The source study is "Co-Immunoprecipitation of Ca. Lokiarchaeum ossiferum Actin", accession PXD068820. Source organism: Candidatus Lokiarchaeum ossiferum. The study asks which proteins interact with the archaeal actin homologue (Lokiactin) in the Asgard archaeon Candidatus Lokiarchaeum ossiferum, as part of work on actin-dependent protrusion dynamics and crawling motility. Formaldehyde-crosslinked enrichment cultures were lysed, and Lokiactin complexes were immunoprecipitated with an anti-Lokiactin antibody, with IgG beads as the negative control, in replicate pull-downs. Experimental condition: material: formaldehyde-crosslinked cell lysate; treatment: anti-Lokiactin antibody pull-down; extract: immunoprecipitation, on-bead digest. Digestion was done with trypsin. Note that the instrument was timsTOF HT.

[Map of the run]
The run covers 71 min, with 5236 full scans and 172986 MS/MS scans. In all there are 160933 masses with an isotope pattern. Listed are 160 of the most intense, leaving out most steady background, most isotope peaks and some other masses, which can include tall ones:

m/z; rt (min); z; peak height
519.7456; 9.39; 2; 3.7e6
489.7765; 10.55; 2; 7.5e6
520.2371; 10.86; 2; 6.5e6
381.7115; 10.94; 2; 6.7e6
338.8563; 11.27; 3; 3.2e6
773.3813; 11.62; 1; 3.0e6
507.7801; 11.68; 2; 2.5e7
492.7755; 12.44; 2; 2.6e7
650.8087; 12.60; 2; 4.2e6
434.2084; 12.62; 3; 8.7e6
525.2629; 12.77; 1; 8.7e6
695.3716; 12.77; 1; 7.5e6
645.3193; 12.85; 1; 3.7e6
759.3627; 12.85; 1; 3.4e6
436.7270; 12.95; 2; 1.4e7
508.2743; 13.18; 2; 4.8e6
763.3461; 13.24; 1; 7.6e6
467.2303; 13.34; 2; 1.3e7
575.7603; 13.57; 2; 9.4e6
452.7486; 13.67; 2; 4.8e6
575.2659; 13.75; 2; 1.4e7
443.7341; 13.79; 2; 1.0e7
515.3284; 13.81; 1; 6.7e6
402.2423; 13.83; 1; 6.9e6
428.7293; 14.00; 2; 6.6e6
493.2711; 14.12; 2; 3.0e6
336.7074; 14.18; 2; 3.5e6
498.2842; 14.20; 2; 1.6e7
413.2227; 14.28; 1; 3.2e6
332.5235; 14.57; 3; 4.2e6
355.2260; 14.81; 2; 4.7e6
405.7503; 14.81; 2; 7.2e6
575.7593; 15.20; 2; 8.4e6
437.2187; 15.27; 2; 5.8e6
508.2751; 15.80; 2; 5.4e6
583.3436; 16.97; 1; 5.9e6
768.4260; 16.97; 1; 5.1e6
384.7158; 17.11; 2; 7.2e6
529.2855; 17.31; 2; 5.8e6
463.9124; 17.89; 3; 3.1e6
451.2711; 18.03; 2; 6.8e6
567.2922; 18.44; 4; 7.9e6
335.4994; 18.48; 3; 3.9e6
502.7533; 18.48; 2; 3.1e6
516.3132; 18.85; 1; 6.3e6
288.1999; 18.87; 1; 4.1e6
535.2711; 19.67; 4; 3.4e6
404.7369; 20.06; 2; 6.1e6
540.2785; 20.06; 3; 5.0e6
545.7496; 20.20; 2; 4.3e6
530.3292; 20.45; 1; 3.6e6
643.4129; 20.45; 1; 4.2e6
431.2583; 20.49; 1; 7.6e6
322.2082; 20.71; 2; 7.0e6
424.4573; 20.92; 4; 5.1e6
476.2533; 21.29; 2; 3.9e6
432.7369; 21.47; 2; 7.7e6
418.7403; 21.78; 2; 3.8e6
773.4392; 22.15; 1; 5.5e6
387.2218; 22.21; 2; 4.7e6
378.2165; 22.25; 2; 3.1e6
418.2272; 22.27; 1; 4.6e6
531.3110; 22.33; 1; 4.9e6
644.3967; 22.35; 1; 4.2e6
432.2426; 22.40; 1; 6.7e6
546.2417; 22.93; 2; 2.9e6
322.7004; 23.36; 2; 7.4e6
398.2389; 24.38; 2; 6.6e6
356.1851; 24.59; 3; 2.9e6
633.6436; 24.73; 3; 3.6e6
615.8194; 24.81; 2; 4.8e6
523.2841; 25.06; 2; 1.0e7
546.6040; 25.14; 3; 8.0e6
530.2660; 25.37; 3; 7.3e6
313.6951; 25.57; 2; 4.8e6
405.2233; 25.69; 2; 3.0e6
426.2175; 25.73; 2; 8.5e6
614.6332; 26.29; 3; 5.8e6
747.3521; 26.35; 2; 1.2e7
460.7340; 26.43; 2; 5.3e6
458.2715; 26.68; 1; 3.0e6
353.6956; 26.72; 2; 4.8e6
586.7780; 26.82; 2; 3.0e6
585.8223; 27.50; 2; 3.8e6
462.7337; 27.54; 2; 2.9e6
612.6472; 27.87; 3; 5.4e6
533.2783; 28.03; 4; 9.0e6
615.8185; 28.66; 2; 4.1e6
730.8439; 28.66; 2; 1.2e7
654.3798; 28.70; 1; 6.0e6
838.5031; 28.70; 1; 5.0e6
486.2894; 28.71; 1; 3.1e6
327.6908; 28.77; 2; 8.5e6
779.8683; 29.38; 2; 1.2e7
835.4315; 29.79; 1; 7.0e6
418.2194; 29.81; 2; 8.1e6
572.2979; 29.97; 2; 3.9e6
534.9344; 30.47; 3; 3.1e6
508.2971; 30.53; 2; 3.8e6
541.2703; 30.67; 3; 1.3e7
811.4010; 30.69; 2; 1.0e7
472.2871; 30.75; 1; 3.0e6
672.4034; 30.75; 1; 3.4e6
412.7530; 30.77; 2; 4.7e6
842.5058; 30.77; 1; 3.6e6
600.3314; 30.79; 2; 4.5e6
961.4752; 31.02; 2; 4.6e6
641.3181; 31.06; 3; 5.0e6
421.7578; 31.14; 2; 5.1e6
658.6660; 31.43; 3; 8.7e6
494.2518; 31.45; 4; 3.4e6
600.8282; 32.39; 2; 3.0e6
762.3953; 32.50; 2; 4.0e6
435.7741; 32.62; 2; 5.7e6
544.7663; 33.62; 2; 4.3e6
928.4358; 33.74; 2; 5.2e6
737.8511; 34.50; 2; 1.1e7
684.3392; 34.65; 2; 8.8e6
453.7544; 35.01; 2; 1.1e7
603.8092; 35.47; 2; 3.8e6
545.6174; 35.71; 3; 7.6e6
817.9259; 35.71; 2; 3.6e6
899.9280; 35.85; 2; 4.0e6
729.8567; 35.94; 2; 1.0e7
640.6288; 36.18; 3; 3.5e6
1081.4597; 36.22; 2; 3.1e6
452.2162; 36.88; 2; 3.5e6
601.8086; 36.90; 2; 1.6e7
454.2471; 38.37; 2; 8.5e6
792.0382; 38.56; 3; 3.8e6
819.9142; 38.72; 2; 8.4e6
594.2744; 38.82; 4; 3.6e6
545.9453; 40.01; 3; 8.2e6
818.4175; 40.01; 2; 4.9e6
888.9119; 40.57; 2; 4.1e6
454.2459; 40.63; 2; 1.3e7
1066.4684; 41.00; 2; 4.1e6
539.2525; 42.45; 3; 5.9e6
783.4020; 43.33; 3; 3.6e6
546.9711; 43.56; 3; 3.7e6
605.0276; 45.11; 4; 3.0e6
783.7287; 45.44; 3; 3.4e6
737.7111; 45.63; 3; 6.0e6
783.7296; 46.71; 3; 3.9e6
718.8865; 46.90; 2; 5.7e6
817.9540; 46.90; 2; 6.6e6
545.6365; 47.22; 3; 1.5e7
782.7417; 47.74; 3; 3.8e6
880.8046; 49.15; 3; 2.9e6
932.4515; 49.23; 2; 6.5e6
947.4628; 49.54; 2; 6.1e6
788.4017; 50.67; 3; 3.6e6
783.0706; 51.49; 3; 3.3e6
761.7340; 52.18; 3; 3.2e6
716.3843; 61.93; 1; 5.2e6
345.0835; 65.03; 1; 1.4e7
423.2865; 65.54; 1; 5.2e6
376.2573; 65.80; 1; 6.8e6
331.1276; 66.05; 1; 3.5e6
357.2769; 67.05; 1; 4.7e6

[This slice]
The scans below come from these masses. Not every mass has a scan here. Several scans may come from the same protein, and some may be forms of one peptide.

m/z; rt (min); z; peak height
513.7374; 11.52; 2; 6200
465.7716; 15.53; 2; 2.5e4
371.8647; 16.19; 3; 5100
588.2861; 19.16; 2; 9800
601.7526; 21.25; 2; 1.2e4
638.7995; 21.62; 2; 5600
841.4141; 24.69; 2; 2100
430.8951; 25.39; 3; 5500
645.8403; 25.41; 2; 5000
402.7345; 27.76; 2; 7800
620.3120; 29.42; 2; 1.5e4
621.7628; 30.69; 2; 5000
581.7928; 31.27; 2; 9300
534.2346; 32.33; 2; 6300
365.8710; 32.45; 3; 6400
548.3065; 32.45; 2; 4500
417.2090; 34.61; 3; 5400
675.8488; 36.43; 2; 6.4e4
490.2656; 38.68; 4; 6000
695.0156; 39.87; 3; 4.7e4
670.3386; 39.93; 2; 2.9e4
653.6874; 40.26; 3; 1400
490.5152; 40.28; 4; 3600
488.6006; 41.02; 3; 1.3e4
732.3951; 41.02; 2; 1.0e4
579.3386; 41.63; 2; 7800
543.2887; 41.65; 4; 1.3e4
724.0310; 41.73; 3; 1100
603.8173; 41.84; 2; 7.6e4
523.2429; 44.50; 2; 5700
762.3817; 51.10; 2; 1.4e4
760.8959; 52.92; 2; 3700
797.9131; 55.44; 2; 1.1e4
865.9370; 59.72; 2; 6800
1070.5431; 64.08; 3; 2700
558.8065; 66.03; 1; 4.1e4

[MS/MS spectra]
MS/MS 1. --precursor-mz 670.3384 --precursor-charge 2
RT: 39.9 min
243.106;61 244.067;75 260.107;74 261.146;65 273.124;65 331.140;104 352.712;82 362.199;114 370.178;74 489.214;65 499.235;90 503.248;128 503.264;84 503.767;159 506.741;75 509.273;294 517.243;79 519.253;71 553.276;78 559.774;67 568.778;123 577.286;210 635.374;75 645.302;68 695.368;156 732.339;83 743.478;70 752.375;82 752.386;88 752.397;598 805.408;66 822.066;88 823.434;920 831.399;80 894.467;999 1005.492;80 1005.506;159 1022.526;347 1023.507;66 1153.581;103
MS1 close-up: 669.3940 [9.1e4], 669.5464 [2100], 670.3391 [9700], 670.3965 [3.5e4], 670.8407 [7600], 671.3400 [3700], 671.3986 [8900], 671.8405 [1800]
Top hit: SVMQAAGSVFTNK (prob. 99%)
From: Serine hydroxymethyltransferase (glyA, A0ABY6HW69)
Annotation:
mz,ion
362.20,y3
509.27,y4
695.37,y6
752.40,y7
823.43,y8
894.47,y9
1022.53,y10
1153.58,y11
577.29,y11++
517.24,b5
645.30,b7
732.34,b8
831.40,b9
805.41,y8-H2O
1005.51,y10-NH3
503.25,y10-NH3++
568.78,y11-NH3++
499.24,b5-H2O
260.11,internal MQ

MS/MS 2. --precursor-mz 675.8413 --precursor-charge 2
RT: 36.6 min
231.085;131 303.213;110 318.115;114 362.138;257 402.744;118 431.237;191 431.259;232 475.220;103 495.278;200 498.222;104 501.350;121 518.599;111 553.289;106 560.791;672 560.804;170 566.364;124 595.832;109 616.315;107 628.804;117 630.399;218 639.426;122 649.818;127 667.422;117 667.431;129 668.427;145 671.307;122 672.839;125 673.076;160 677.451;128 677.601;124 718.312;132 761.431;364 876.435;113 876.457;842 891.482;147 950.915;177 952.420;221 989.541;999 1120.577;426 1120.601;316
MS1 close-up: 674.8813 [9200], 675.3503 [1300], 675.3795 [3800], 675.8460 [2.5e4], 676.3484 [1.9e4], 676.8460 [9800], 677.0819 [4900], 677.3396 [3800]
Top hit: TEMLDMEVVRK (prob. 99%)
From: Serine hydroxymethyltransferase (glyA, A0ABY6HW69)
Annotation:
mz,ion
303.21,y2
501.35,y4
630.40,y5
761.43,y6
876.46,y7
989.54,y8
495.28,y8++
1120.58,y9
560.79,y9++
362.14,b3
475.22,b4
616.32,y10-H2O++

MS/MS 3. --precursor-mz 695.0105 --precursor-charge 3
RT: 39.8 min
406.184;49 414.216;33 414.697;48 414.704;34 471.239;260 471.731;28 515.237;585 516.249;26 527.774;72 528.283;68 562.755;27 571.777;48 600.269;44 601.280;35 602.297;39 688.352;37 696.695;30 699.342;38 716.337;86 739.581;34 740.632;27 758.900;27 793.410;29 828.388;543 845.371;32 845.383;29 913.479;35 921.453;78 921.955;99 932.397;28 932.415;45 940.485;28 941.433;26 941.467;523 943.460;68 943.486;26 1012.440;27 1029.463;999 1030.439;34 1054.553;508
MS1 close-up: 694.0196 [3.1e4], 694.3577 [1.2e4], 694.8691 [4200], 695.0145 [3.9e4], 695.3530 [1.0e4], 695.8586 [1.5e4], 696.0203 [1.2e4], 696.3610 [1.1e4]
Top hit: RQEEGVELIPSENYTYR (prob. 99%)
From: Serine hydroxymethyltransferase (glyA, A0ABY6HW69)
Annotation:
mz,ion
602.30,y4
716.34,y5
845.38,y6
932.42,y7
1029.46,y8
515.24,y8++
571.78,y9++
414.22,b3
600.27,b5
699.34,b6
828.39,b7
414.70,b7++
941.47,b8
471.24,b8++
1054.55,b9
527.77,b9++
1012.44,y8-NH3
406.18,b7-NH3++
913.48,a8

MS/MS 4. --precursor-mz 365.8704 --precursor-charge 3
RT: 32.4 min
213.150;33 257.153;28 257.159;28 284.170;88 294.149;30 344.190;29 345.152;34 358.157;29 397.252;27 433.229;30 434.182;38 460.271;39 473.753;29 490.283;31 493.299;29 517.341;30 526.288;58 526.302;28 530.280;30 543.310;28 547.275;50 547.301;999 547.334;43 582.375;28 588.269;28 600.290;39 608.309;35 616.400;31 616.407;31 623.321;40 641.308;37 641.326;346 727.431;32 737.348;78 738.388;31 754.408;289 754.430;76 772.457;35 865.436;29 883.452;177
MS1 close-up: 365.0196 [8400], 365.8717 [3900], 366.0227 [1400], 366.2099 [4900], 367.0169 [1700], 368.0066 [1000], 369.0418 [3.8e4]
Top hit: IVELDELHK (prob. 99%)
From: Cyclodeaminase/cyclohydrolase domain-containing protein (NEF87_002880, A0ABY6HT52)
Annotation:
mz,ion
284.17,y2
397.25,y3
526.30,y4
641.33,y5
754.41,y6
883.45,y7
623.32,y5-H2O
865.44,y7-H2O
433.23,y7-H2O++

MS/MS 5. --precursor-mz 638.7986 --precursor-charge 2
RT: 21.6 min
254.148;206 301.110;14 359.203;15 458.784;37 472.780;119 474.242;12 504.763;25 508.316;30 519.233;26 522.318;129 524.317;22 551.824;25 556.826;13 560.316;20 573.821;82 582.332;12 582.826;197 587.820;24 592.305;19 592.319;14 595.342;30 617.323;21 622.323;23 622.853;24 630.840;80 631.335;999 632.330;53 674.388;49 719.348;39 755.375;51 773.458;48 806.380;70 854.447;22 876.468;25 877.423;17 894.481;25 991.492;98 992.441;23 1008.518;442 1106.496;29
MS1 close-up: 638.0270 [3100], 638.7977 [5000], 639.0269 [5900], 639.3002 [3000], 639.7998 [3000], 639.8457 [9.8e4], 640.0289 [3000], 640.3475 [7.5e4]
Top hit: VANDASSIC(+57.02)SPR (prob. 90%)
From: Uncharacterized protein (NEF87_003314, A0ABY6HWU1)
Annotation:
mz,ion
359.20,y3
519.23,y4
719.35,y6
806.38,y7
877.42,y8
992.44,y9
1106.50,y10

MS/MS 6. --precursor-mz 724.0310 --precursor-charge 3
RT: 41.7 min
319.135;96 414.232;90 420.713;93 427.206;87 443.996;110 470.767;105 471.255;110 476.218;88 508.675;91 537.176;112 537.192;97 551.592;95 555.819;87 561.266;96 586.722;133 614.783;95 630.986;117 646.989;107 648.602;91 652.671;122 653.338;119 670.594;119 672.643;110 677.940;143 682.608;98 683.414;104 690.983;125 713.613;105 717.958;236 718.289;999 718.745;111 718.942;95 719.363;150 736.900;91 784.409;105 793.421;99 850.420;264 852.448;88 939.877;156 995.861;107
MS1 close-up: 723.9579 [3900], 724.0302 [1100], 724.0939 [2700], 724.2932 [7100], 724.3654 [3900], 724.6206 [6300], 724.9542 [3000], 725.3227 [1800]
Top hit: VDQKPIGDIGLSDIEYHDR (prob. 60%)
From: N-acetyltransferase domain-containing protein (NEF87_002020, A0ABY6HQE9), if the peptide is right
Annotation:
mz,ion
427.21,y3
850.42,y15++
471.26,b4

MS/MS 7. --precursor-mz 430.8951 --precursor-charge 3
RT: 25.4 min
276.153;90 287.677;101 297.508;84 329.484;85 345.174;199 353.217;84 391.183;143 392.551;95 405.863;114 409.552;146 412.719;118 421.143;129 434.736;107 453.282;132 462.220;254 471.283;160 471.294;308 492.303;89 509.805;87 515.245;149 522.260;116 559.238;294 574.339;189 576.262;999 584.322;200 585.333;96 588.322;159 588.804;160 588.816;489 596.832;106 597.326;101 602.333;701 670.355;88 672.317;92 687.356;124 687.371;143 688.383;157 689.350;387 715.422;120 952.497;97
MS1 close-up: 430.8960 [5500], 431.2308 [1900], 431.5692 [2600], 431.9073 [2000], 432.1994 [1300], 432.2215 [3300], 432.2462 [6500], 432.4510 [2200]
Top hit: KQITMLNADEK (prob. 99%)
From: Uncharacterized protein (NEF87_002732, A0ABY6HVR2)
Annotation:
mz,ion
276.15,y2
391.18,y3
462.22,y4
576.26,y5
689.35,y6
345.17,y6++
471.29,b4
602.33,b5
715.42,b6
559.24,y5-NH3
672.32,y6-NH3
353.22,b3-NH3
453.28,b4-H2O
584.32,b5-H2O
574.34,a5

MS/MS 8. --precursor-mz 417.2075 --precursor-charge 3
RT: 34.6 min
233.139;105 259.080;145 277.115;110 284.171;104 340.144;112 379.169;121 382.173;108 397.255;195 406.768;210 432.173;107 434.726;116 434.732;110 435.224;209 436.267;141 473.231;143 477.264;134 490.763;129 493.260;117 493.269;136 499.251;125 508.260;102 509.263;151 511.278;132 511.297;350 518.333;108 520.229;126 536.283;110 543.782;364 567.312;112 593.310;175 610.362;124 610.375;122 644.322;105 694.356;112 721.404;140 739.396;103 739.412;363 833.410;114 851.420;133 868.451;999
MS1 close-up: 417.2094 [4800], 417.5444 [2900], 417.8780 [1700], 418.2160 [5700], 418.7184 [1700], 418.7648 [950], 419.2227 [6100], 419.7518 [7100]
Top hit: YAFEEVNLHK (prob. 99%)
From: N-acetyltransferase domain-containing protein (NEF87_002020, A0ABY6HQE9)
Annotation:
mz,ion
284.17,y2
397.26,y3
511.30,y4
610.36,y5
739.41,y6
868.45,y7
434.73,y7++
508.26,y8++
543.78,y9++
382.17,b3
721.40,y6-H2O
851.42,y7-NH3
499.25,y8-H2O++

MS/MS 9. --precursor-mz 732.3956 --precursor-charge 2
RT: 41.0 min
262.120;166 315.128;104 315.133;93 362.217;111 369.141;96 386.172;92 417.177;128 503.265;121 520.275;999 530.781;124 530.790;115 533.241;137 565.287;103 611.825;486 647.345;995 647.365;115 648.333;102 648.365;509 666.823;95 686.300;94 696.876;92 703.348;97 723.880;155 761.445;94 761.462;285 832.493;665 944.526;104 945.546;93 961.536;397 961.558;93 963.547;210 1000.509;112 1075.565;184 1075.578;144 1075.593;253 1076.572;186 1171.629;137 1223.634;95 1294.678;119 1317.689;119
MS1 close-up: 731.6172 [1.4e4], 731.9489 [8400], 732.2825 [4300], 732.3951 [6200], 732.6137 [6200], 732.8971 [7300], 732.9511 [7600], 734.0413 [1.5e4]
Top hit: AVAFNEALKPEFK (prob. 99%)
From: Serine hydroxymethyltransferase (glyA, A0ABY6HW69)
Annotation:
mz,ion
520.28,y4
648.37,y5
761.46,y6
832.49,y7
961.54,y8
1075.58,y9
611.83,y10++
647.35,y11++
696.88,y12++
503.27,b5
703.35,b7
944.53,b9
1317.69,b12
723.88,precursor-NH3++
262.12,internal FN
315.13,internal NEA

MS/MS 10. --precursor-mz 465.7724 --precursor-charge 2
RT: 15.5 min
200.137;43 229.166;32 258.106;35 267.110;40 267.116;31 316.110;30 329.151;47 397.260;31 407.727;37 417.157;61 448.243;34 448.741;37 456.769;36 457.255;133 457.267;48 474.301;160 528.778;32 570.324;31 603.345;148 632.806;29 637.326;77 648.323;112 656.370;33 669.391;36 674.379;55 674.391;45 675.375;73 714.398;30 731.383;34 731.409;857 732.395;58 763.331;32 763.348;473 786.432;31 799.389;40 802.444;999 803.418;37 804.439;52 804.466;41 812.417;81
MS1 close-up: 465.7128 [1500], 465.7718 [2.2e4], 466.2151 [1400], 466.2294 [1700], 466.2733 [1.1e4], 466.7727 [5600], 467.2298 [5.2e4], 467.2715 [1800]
Top hit: KAGAEIVSR (prob. 99%)
From: DNA-binding protein HMt-2 (NEF87_005109, A0ABY6I2C3)
Annotation:
mz,ion
474.30,y4
603.35,y5
674.38,y6
731.41,y7
802.44,y8
200.14,b2
570.32,b6
669.39,b7
656.37,y6-H2O
229.17,a3
456.77,precursor-H2O++
457.26,precursor-NH3++
258.11,internal GAE

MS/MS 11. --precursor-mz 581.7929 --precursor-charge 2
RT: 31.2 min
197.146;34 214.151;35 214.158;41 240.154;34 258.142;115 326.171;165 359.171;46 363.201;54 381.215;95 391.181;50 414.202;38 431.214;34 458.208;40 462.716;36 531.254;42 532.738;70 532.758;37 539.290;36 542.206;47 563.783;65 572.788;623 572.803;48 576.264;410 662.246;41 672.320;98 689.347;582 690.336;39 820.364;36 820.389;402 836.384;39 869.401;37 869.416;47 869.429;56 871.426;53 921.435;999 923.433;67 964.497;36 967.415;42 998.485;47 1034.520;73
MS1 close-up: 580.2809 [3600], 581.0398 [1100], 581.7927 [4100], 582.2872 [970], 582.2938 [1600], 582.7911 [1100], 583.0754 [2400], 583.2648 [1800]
Against scan 7, this peptide measures about 128.09 Da lighter. Recurring here: scan 7's y3, y5 and y6.
Top hit: QITMLNADEK (prob. 99%)
From: Uncharacterized protein (NEF87_002732, A0ABY6HVR2)
Annotation:
mz,ion
391.18,y3
576.26,y5
689.35,y6
820.39,y7
921.44,y8
1034.52,y9
258.14,y2-H2O
672.32,y6-NH3
326.17,b3-NH3
869.42,b8-H2O
214.16,a2
572.79,precursor-H2O++
414.20,internal LNAD

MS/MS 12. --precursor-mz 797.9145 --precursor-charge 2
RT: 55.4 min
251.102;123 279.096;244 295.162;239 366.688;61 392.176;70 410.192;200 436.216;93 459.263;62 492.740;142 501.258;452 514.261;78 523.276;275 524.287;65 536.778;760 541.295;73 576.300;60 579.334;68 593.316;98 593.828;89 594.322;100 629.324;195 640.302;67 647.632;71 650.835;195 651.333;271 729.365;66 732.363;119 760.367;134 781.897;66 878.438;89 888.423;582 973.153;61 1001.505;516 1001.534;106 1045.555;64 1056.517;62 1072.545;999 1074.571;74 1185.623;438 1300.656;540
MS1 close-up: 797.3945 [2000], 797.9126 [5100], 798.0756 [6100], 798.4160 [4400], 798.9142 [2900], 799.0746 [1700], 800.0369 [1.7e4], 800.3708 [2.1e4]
Top hit: KISQGDMQLAIDYL (prob. 99%)
From: DNA-binding protein HMt-2 (NEF87_005109, A0ABY6I2C3)
Annotation:
mz,ion
295.16,y2
410.19,y3
523.28,y4
629.32,b6
760.37,b7
888.42,b8
1001.51,b9
501.26,b9++
1072.55,b10
536.78,b10++
1185.62,b11
593.32,b11++
1300.66,b12
650.84,b12++
732.36,b13++
576.30,y5-H2O
492.74,b9-NH3++
251.10,internal DY-CO
279.10,internal DY
651.33,b12++ M+1

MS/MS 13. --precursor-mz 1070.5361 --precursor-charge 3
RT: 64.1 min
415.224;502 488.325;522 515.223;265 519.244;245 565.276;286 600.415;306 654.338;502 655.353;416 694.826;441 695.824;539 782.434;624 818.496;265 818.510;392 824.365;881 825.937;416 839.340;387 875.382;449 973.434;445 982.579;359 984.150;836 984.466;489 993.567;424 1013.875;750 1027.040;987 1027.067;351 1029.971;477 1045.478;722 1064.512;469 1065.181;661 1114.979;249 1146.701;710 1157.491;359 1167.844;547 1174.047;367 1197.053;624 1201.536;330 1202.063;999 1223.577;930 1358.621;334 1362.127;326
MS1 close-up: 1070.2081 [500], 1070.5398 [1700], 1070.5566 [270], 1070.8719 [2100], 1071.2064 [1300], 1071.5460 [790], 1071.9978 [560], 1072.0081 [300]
Top hit: LFGC(+57.02)EHAN(+0.98)VQPYSGSPANQAVYFALLNLK (prob. 30%); LFGC(+57.02)EHANVQ(+0.98)PYSGSPANQAVYFALLNLK (prob. 10%); LFGC(+57.02)EHANVQPYSGSPANQAVYFALLNLK with an M+1 precursor (prob. 5%)
From: Serine hydroxymethyltransferase (glyA, A0ABY6HW69), if the peptide is right
Annotation (top candidate):
mz,ion
600.42,y5
818.51,y7
1027.04,y19++
515.22,b9++
1157.49,b10
1029.97,b19++
1362.13,b25++
1064.51,precursor-H2O+++

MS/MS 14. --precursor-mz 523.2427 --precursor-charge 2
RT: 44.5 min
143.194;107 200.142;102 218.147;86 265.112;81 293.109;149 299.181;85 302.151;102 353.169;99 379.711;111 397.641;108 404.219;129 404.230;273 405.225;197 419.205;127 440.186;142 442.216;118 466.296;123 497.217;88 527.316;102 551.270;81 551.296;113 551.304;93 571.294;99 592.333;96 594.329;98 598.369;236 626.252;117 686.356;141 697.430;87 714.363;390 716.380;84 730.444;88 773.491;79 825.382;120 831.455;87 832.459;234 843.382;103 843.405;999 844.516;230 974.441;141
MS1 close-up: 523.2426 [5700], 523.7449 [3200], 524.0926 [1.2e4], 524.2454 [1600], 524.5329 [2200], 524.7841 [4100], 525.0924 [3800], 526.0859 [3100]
Top hit: AMEYFWAK (prob. 99%)
From: ATP-binding protein (NEF87_004730, A0ABY6HY34)
Annotation:
mz,ion
218.15,y2
404.23,y3
551.30,y4
714.36,y5
843.41,y6
974.44,y7
825.38,y6-H2O
497.22,internal YFW

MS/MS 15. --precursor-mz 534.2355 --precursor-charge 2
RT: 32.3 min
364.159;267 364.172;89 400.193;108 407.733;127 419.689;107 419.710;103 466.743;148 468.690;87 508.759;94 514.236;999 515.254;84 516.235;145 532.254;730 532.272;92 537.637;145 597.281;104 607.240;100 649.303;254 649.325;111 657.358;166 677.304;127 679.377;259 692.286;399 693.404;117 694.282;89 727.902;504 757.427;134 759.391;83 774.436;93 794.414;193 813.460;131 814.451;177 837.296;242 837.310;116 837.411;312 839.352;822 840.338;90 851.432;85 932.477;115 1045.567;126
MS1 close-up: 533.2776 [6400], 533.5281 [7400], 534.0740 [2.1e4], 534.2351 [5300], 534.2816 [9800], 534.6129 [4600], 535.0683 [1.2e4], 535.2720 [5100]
Top hit: DIFC(+57.02)PAC(+57.02)GK (prob. 98%)
From: Zinc-ribbon domain-containing protein (NEF87_001693, A0ABY6HQ00)
Annotation:
mz,ion
364.16,y3
532.25,y5
692.29,y6
839.35,y7
Probable second peptide in the scan: RDQNYPGAIAIHHPNVAEK [z=4] - b3 400.19, b4 514.24, y6 657.36, b5 677.30, y7 794.41

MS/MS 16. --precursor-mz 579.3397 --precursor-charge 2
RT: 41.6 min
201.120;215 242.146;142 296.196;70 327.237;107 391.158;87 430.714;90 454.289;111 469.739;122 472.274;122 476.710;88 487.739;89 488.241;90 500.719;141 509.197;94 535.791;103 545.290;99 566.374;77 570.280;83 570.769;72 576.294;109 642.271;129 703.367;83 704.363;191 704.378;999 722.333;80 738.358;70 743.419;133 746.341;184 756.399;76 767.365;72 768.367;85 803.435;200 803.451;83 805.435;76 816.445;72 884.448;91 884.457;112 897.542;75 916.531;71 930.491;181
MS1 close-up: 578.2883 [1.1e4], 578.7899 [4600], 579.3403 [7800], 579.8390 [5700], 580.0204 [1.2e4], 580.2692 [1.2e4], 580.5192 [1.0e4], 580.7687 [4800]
Top hit: VAALVPMTTVR (prob. 90%)
From: Cyclodeaminase/cyclohydrolase domain-containing protein (NEF87_002880, A0ABY6HT52)
Annotation:
mz,ion
704.38,y6
803.45,y7
916.53,y8
242.15,b3

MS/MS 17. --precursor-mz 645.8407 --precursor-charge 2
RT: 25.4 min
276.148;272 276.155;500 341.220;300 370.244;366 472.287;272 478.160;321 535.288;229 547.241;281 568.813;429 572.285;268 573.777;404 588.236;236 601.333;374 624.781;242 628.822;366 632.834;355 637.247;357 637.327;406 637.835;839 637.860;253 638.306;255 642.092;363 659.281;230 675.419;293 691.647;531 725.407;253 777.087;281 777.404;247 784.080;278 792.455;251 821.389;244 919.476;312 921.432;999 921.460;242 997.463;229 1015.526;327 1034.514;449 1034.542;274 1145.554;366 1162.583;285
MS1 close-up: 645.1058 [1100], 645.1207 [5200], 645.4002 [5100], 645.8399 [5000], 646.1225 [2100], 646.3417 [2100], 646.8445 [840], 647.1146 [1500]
Top hit: KQITMLNADEK (prob. 90%)
From: Uncharacterized protein (NEF87_002732, A0ABY6HVR2)
Annotation:
mz,ion
276.16,y2
921.43,y8
1034.51,y9
1162.58,y10
370.24,b3
1015.53,b9
1145.55,y10-NH3
637.33,precursor-NH3++

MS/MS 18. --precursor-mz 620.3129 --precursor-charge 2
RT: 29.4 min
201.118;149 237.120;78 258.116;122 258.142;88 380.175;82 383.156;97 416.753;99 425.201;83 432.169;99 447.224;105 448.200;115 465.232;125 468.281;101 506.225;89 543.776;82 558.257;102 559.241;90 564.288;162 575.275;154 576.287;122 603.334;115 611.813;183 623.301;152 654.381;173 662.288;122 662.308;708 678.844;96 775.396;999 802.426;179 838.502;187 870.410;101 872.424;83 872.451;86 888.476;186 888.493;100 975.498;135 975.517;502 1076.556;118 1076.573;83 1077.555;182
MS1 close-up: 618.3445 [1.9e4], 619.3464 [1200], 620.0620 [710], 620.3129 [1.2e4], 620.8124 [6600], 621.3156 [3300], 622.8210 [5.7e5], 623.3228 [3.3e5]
Top hit: YTSLLSQNEGK (prob. 99%)
From: ATP-binding protein (NEF87_004730, A0ABY6HY34)
Annotation:
mz,ion
447.22,y4
575.28,y5
662.31,y6
775.40,y7
888.48,y8
975.52,y9
1076.56,y10
465.23,b4
558.26,y5-NH3
237.12,a2
611.81,precursor-NH3++

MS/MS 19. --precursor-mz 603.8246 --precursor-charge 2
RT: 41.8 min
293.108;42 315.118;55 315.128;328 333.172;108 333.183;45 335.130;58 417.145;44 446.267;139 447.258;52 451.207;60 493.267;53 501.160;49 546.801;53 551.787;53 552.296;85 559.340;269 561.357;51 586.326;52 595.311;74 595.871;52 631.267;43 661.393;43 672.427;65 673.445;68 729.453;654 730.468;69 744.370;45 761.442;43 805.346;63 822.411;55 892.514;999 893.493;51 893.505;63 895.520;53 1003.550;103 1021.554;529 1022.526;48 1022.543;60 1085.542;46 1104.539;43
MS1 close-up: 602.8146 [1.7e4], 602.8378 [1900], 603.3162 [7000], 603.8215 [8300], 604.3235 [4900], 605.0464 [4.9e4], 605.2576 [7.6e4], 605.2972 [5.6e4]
Top hit: NAEYGLLIGEK (prob. 99%)
From: N-acetyltransferase domain-containing protein (NEF87_002020, A0ABY6HQE9)
Annotation:
mz,ion
333.17,y3
446.27,y4
559.34,y5
672.43,y6
729.45,y7
892.51,y8
1021.55,y9
546.80,y10++
315.13,b3
1003.55,y9-H2O
631.27,b6-NH3
744.37,b7-NH3
595.31,precursor-NH3++
447.26,internal YGLL

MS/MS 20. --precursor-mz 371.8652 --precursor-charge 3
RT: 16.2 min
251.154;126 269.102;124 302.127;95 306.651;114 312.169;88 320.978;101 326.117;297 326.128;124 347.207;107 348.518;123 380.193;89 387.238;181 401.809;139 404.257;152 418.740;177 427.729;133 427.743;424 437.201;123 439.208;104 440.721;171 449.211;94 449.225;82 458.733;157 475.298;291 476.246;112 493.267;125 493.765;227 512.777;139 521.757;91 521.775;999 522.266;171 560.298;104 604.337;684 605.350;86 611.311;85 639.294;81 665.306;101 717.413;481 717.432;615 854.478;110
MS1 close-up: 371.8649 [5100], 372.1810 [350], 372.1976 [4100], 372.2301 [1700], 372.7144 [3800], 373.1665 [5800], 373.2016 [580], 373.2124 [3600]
Top hit: AGMHLEATRK (prob. 99%)
From: N-acetyltransferase domain-containing protein (NEF87_002020, A0ABY6HQE9)
Annotation:
mz,ion
404.26,y3
475.30,y4
604.34,y5
717.43,y6
854.48,y7
427.74,y7++
493.27,y8++
521.78,y9++
639.29,b6
387.24,y3-NH3
418.74,y7-H2O++
512.78,y9-H2O++
326.13,internal GMH
380.19,internal HLE
439.21,internal GMHL

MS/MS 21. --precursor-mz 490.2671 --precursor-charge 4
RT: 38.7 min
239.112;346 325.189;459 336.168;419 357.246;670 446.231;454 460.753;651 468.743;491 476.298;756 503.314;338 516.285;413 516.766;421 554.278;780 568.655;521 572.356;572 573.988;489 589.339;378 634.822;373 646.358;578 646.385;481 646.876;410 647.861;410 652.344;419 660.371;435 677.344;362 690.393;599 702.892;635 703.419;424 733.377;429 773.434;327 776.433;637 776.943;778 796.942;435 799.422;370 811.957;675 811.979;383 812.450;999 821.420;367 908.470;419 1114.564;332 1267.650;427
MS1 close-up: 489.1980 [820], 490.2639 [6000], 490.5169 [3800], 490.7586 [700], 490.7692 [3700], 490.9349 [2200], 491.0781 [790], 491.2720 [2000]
Top hit: THPAFINGDRIELHPLK (prob. 99%)
From: N-acetyltransferase domain-containing protein (NEF87_002020, A0ABY6HQE9)
Annotation:
mz,ion
357.25,y3
503.31,y8++
589.34,y10++
646.36,y11++
702.89,y12++
776.43,y13++
811.96,y14++
573.99,y15+++
239.11,b2
336.17,b3
554.28,b5
476.30,y4-H2O

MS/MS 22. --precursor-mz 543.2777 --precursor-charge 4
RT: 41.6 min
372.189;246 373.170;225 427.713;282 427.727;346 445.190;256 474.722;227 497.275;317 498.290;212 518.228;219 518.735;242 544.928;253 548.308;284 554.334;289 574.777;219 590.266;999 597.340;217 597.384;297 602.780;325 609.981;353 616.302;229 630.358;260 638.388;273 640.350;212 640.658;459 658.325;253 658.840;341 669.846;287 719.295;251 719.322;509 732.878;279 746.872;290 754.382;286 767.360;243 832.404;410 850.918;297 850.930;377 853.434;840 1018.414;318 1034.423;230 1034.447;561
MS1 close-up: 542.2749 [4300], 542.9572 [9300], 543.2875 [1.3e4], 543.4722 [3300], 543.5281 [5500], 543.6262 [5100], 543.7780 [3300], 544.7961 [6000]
Top hit: VDQKPIGDIGLSDIEYHDR (prob. 90%)
From: N-acetyltransferase domain-containing protein (NEF87_002020, A0ABY6HQE9)
Annotation:
mz,ion
590.27,y4
719.32,y5
832.40,y6
1034.45,y8
602.78,y10++
609.98,y16+++
853.43,b8
669.85,b13++
372.19,internal DQK
373.17,internal GLSD
445.19,internal SDIE

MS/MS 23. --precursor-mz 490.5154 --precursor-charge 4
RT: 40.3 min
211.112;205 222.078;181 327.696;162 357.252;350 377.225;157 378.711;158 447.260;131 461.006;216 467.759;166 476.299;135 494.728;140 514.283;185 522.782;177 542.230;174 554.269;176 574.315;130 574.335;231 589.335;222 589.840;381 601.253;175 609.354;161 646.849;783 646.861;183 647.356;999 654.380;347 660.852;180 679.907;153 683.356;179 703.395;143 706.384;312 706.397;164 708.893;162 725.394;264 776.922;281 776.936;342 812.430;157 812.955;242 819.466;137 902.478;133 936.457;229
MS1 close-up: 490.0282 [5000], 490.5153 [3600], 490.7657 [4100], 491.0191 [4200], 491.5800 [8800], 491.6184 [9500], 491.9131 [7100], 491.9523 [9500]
Compared with scan 21, the neutral mass is about 0.99 Da heavier. The peaks in common include scan 21's b5, y3 and y10++. Moved by the same mass, divided by the ion's charge: that scan's y11++ to 646.85, y12++ to 703.40, y13++ to 776.92, y15+++ to 574.32.
Top hit: THPAFIN(+0.98)GDRIELHPLK (prob. 90%)
From: N-acetyltransferase domain-containing protein (NEF87_002020, A0ABY6HQE9)
Annotation:
mz,ion
357.25,y3
589.34,y10++
646.85,y11++
703.40,y12++
776.92,y13++
574.32,y15+++
554.27,b5
476.30,y4-H2O
647.36,y11++ M+1

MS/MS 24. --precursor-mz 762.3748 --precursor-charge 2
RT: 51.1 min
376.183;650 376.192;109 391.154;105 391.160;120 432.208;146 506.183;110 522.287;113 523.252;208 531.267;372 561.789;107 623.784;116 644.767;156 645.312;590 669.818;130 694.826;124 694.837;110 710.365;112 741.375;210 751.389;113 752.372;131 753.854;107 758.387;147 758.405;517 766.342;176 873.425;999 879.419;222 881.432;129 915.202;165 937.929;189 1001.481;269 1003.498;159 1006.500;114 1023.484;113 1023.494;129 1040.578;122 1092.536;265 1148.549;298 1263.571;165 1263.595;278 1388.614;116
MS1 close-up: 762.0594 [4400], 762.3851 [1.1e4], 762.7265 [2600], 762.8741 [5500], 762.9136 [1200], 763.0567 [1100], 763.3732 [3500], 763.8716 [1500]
Top hit: FIDFQDINVC(+57.02)PR (prob. 99%)
From: Vitamin B12 import ATP-binding protein BtuD (NEF87_000850, A0ABY6HM24)
Annotation:
mz,ion
432.21,y3
531.27,y4
645.31,y5
758.41,y6
873.43,y7
1001.48,y8
1148.55,y9
1263.57,y10
376.18,b3
523.25,b4
766.34,b6
879.42,b7
1092.54,b9
741.38,y6-NH3
623.78,y10-NH3++
753.85,precursor-NH3++
391.16,internal DFQ

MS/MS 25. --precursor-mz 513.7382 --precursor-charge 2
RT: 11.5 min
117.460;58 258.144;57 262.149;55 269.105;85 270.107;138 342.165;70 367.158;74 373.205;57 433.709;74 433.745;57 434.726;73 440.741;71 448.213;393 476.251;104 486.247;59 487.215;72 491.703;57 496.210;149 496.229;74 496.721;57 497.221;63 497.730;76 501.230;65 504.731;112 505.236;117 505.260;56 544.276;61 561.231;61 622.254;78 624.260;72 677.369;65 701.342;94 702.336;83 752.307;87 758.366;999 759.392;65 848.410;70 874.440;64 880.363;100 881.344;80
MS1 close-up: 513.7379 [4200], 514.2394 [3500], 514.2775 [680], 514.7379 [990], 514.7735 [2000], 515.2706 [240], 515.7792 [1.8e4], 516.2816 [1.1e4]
Top hit: MHGPEAEQK (prob. 98%)
From: ATP-binding protein (NEF87_004730, A0ABY6HY34)
Annotation:
mz,ion
701.34,y6
758.37,y7
448.21,y8++
269.11,b2
752.31,b7
880.36,b8
258.14,y2-NH3
342.17,y6-H2O++
504.73,precursor-H2O++
505.24,precursor-H2O++ M+1

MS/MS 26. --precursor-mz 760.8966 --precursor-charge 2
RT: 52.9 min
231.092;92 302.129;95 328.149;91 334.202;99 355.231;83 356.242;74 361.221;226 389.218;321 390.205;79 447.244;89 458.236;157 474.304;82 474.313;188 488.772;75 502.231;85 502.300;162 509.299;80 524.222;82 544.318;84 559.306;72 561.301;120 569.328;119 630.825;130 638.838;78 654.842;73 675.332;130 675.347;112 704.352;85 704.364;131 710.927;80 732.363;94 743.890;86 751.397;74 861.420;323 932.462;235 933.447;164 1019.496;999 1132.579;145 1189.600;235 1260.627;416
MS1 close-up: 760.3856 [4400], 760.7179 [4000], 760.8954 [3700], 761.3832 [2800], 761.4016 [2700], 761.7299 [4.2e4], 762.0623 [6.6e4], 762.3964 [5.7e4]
Top hit: IFAGISAWNIGSER (prob. 99%)
From: N-acetyltransferase domain-containing protein (NEF87_002020, A0ABY6HQE9)
Annotation:
mz,ion
561.30,y5
675.35,y6
861.42,y7
932.46,y8
1019.50,y9
1132.58,y10
1189.60,y11
1260.63,y12
630.83,y12++
704.35,y13++
389.22,b4
502.30,b5
474.31,a5

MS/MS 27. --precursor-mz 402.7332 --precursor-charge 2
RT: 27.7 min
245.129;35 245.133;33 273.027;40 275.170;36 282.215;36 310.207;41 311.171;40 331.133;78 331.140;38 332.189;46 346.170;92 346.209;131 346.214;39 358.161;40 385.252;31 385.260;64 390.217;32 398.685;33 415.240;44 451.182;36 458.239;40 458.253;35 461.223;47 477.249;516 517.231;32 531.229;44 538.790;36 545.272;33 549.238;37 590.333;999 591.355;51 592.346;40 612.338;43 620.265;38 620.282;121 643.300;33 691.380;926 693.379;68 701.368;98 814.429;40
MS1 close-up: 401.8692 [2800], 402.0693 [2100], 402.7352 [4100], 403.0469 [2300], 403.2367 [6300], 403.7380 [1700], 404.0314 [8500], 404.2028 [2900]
Top hit: LTIMAQK (prob. 99%)
From: DNA-binding protein HMt-2 (NEF87_005109, A0ABY6I2C3)
Annotation:
mz,ion
275.17,y2
346.21,y3
477.25,y4
590.33,y5
691.38,y6
245.13,internal IM

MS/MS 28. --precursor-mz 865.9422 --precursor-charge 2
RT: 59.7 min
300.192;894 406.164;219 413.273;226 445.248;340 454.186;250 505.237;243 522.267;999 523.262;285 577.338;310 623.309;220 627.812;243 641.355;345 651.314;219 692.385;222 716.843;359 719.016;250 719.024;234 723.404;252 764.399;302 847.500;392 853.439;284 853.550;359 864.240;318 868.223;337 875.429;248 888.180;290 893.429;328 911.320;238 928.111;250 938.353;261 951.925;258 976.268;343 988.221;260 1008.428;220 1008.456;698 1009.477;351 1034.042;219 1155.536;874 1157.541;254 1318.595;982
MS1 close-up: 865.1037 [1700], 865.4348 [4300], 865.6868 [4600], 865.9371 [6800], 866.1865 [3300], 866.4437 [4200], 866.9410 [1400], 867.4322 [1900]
Top hit: SIVLYFDELESPYR (prob. 99%)
From: ATP-binding protein (NEF87_004730, A0ABY6HY34)
Annotation:
mz,ion
522.27,y4
651.31,y5
764.40,y6
893.43,y7
1008.46,y8
1155.54,y9
1318.60,y10
300.19,b3
413.27,b4
723.40,b6
505.24,y4-NH3
875.43,y7-H2O

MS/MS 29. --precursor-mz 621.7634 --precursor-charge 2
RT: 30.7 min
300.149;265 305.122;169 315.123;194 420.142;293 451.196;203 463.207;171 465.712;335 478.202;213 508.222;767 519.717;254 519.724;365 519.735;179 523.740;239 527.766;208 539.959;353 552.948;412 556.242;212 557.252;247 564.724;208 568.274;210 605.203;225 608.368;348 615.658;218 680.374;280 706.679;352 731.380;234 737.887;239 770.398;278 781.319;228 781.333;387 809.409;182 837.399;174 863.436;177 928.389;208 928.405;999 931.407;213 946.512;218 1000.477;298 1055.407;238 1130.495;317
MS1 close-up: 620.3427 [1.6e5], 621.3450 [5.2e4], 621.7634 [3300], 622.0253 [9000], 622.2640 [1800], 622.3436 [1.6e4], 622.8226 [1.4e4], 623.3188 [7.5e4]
Top hit: DAQFC(+57.02)IGC(+57.02)GSK (prob. 90%)
From: Zinc-ribbon domain-containing protein (NEF87_001693, A0ABY6HQ00)
Annotation:
mz,ion
451.20,y4
508.22,y5
781.33,y7
928.41,y8
519.72,y9-H2O++
605.20,b5-NH3

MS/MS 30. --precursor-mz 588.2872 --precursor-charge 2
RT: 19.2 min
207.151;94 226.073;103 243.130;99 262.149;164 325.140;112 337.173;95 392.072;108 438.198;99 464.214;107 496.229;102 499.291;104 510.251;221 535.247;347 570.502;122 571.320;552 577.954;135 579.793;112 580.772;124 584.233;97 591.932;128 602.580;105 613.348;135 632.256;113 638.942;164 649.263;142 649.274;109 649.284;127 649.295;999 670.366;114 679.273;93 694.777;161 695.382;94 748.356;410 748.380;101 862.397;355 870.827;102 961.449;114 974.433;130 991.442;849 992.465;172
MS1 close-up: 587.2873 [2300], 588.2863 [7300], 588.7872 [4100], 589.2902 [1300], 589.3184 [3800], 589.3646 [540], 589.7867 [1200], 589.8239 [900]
Top hit: AIENVNASDSR (prob. 99%)
From: N-acetyltransferase domain-containing protein (NEF87_002020, A0ABY6HQE9)
Annotation:
mz,ion
262.15,y2
464.21,y4
535.25,y5
649.30,y6
748.36,y7
862.40,y8
991.44,y9
496.23,y9++
632.26,y6-NH3
974.43,y9-NH3
510.25,b5-NH3

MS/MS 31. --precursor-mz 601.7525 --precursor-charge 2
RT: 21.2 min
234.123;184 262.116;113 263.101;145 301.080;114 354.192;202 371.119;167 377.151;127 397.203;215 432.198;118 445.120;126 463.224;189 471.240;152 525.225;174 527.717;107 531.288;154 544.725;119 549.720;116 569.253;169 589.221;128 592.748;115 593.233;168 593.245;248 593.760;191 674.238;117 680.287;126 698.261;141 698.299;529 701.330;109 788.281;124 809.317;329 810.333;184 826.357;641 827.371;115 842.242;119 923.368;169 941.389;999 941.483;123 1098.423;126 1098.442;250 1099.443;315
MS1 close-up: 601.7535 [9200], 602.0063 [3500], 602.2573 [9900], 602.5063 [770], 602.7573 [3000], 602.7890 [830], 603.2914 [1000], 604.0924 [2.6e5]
Top hit: NFDQEDGSYK (prob. 98%)
From: Vitamin B12 import ATP-binding protein BtuD (NEF87_000850, A0ABY6HM24)
Annotation:
mz,ion
397.20,y3
569.25,y5
698.30,y6
826.36,y7
941.39,y8
544.73,y9++
262.12,b2
377.15,b3
680.29,y6-H2O
809.32,y7-NH3
923.37,y8-H2O
788.28,b7-H2O
234.12,a2
592.75,precursor-H2O++
593.23,precursor-NH3++
263.10,internal FD

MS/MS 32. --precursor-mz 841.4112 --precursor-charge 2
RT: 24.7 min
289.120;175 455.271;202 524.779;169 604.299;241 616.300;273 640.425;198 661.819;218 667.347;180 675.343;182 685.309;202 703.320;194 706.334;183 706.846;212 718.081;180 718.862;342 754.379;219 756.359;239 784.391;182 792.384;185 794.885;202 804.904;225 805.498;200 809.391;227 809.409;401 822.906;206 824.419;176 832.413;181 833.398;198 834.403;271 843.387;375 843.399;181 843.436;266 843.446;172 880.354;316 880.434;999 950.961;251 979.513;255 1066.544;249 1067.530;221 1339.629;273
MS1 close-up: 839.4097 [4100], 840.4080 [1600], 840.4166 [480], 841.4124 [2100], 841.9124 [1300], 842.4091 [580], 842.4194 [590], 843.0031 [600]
Top hit: GITAN(+0.98)GTSVAQTGSTTSK (prob. 85%)
From: Zinc-ribbon domain-containing protein (NEF87_001693, A0ABY6HQ00)
Annotation:
mz,ion
809.39,y8
880.43,y9
979.51,y10
1066.54,y11
1339.63,y14
756.36,y16++
616.30,b7
703.32,b8
792.38,y8-NH3
604.30,y13-NH3++
661.82,y14-NH3++
685.31,b8-H2O
784.39,b9-H2O
832.41,precursor-H2O++

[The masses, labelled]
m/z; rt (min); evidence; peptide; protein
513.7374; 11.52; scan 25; MHGPEAEQK; ATP-binding protein (A0ABY6HY34)
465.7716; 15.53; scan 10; KAGAEIVSR; DNA-binding protein HMt-2 (A0ABY6I2C3)
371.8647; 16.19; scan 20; AGMHLEATRK; N-acetyltransferase domain-containing protein (A0ABY6HQE9)
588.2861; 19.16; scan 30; AIENVNASDSR; N-acetyltransferase domain-containing protein (A0ABY6HQE9)
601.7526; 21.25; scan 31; NFDQEDGSYK; Vitamin B12 import ATP-binding protein BtuD (A0ABY6HM24)
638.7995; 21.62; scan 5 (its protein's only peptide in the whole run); VANDASSIC(+57.02)SPR; Uncharacterized protein (A0ABY6HWU1) (rests on one peptide)
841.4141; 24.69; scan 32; GITAN(+0.98)GTSVAQTGSTTSK; Zinc-ribbon domain-containing protein (A0ABY6HQ00)
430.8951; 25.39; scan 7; KQITMLNADEK; Uncharacterized protein (A0ABY6HVR2)
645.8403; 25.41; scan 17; KQITMLNADEK; Uncharacterized protein (A0ABY6HVR2)
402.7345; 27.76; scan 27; LTIMAQK; DNA-binding protein HMt-2 (A0ABY6I2C3)
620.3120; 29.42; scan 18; YTSLLSQNEGK; ATP-binding protein (A0ABY6HY34)
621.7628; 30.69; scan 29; DAQFC(+57.02)IGC(+57.02)GSK; Zinc-ribbon domain-containing protein (A0ABY6HQ00)
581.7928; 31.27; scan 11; QITMLNADEK; Uncharacterized protein (A0ABY6HVR2)
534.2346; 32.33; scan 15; DIFC(+57.02)PAC(+57.02)GK; Zinc-ribbon domain-containing protein (A0ABY6HQ00)
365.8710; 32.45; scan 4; IVELDELHK; Cyclodeaminase/cyclohydrolase domain-containing protein (A0ABY6HT52)
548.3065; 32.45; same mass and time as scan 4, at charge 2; IVELDELHK; Cyclodeaminase/cyclohydrolase domain-containing protein (A0ABY6HT52)
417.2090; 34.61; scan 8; YAFEEVNLHK; N-acetyltransferase domain-containing protein (A0ABY6HQE9)
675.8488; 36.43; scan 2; TEMLDMEVVRK; glyA
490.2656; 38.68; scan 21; THPAFINGDRIELHPLK; N-acetyltransferase domain-containing protein (A0ABY6HQE9)
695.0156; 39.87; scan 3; RQEEGVELIPSENYTYR; glyA
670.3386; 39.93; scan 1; SVMQAAGSVFTNK; glyA
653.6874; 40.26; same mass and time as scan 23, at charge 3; THPAFIN(+0.98)GDRIELHPLK; N-acetyltransferase domain-containing protein (A0ABY6HQE9)
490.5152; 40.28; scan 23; THPAFIN(+0.98)GDRIELHPLK; N-acetyltransferase domain-containing protein (A0ABY6HQE9)
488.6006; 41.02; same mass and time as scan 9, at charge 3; AVAFNEALKPEFK; glyA
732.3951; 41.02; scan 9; AVAFNEALKPEFK; glyA
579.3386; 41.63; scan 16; VAALVPMTTVR; Cyclodeaminase/cyclohydrolase domain-containing protein (A0ABY6HT52)
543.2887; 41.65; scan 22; VDQKPIGDIGLSDIEYHDR; N-acetyltransferase domain-containing protein (A0ABY6HQE9)
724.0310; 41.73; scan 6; VDQKPIGDIGLSDIEYHDR (uncertain); N-acetyltransferase domain-containing protein (A0ABY6HQE9), if the peptide is right
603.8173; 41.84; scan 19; NAEYGLLIGEK; N-acetyltransferase domain-containing protein (A0ABY6HQE9)
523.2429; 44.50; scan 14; AMEYFWAK; ATP-binding protein (A0ABY6HY34)
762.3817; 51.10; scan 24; FIDFQDINVC(+57.02)PR; Vitamin B12 import ATP-binding protein BtuD (A0ABY6HM24)
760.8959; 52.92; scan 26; IFAGISAWNIGSER; N-acetyltransferase domain-containing protein (A0ABY6HQE9)
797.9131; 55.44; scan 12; KISQGDMQLAIDYL; DNA-binding protein HMt-2 (A0ABY6I2C3)
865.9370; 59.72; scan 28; SIVLYFDELESPYR; ATP-binding protein (A0ABY6HY34)
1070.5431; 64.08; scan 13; LFGC(+57.02)EHAN(+0.98)VQPYSGSPANQAVYFALLNLK (only a guess); glyA, if the peptide is right
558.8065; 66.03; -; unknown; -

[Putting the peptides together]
- Scans 1, 2, 3 and 9: 4 peptides of Serine hydroxymethyltransferase (glyA, A0ABY6HW69). These scans cover residues 24-53, 150-160 and 284-296 of its 436 residues. Scan 13 may belong here too.
- Scans 4 and 16: 2 peptides of Cyclodeaminase/cyclohydrolase domain-containing protein (NEF87_002880, A0ABY6HT52). These scans cover residues 65-73 and 116-126 of its 210 residues.
- Scans 7, 11 and 17: 2 peptides of Uncharacterized protein (NEF87_002732, A0ABY6HVR2). These scans cover residues 119-129 of its 276 residues.
- Scans 8, 19, 20, 21, 22, 23, 26 and 30: 7 peptides of N-acetyltransferase domain-containing protein (NEF87_002020, A0ABY6HQE9). These scans cover residues 5-21, 55-65, 74-103, 121-144 and 149-158 of its 188 residues. Scan 6 may belong here too.
- Scans 10, 12 and 27: 3 peptides of DNA-binding protein HMt-2 (NEF87_005109, A0ABY6I2C3). These scans cover residues 19-27, 44-50 and 59-72 of its 72 residues.
- Scans 14, 18, 25 and 28: 4 peptides of ATP-binding protein (NEF87_004730, A0ABY6HY34). These scans cover residues 245-267, 329-336 and 542-552 of its 626 residues.
- Scans 15, 29 and 32: 3 peptides of Zinc-ribbon domain-containing protein (NEF87_001693, A0ABY6HQ00). These scans cover residues 401-418, 472-480 and 511-521 of its 524 residues.
- Scans 24 and 31: 2 peptides of Vitamin B12 import ATP-binding protein BtuD (NEF87_000850, A0ABY6HM24). These scans cover residues 299-310 and 319-328 of its 363 residues.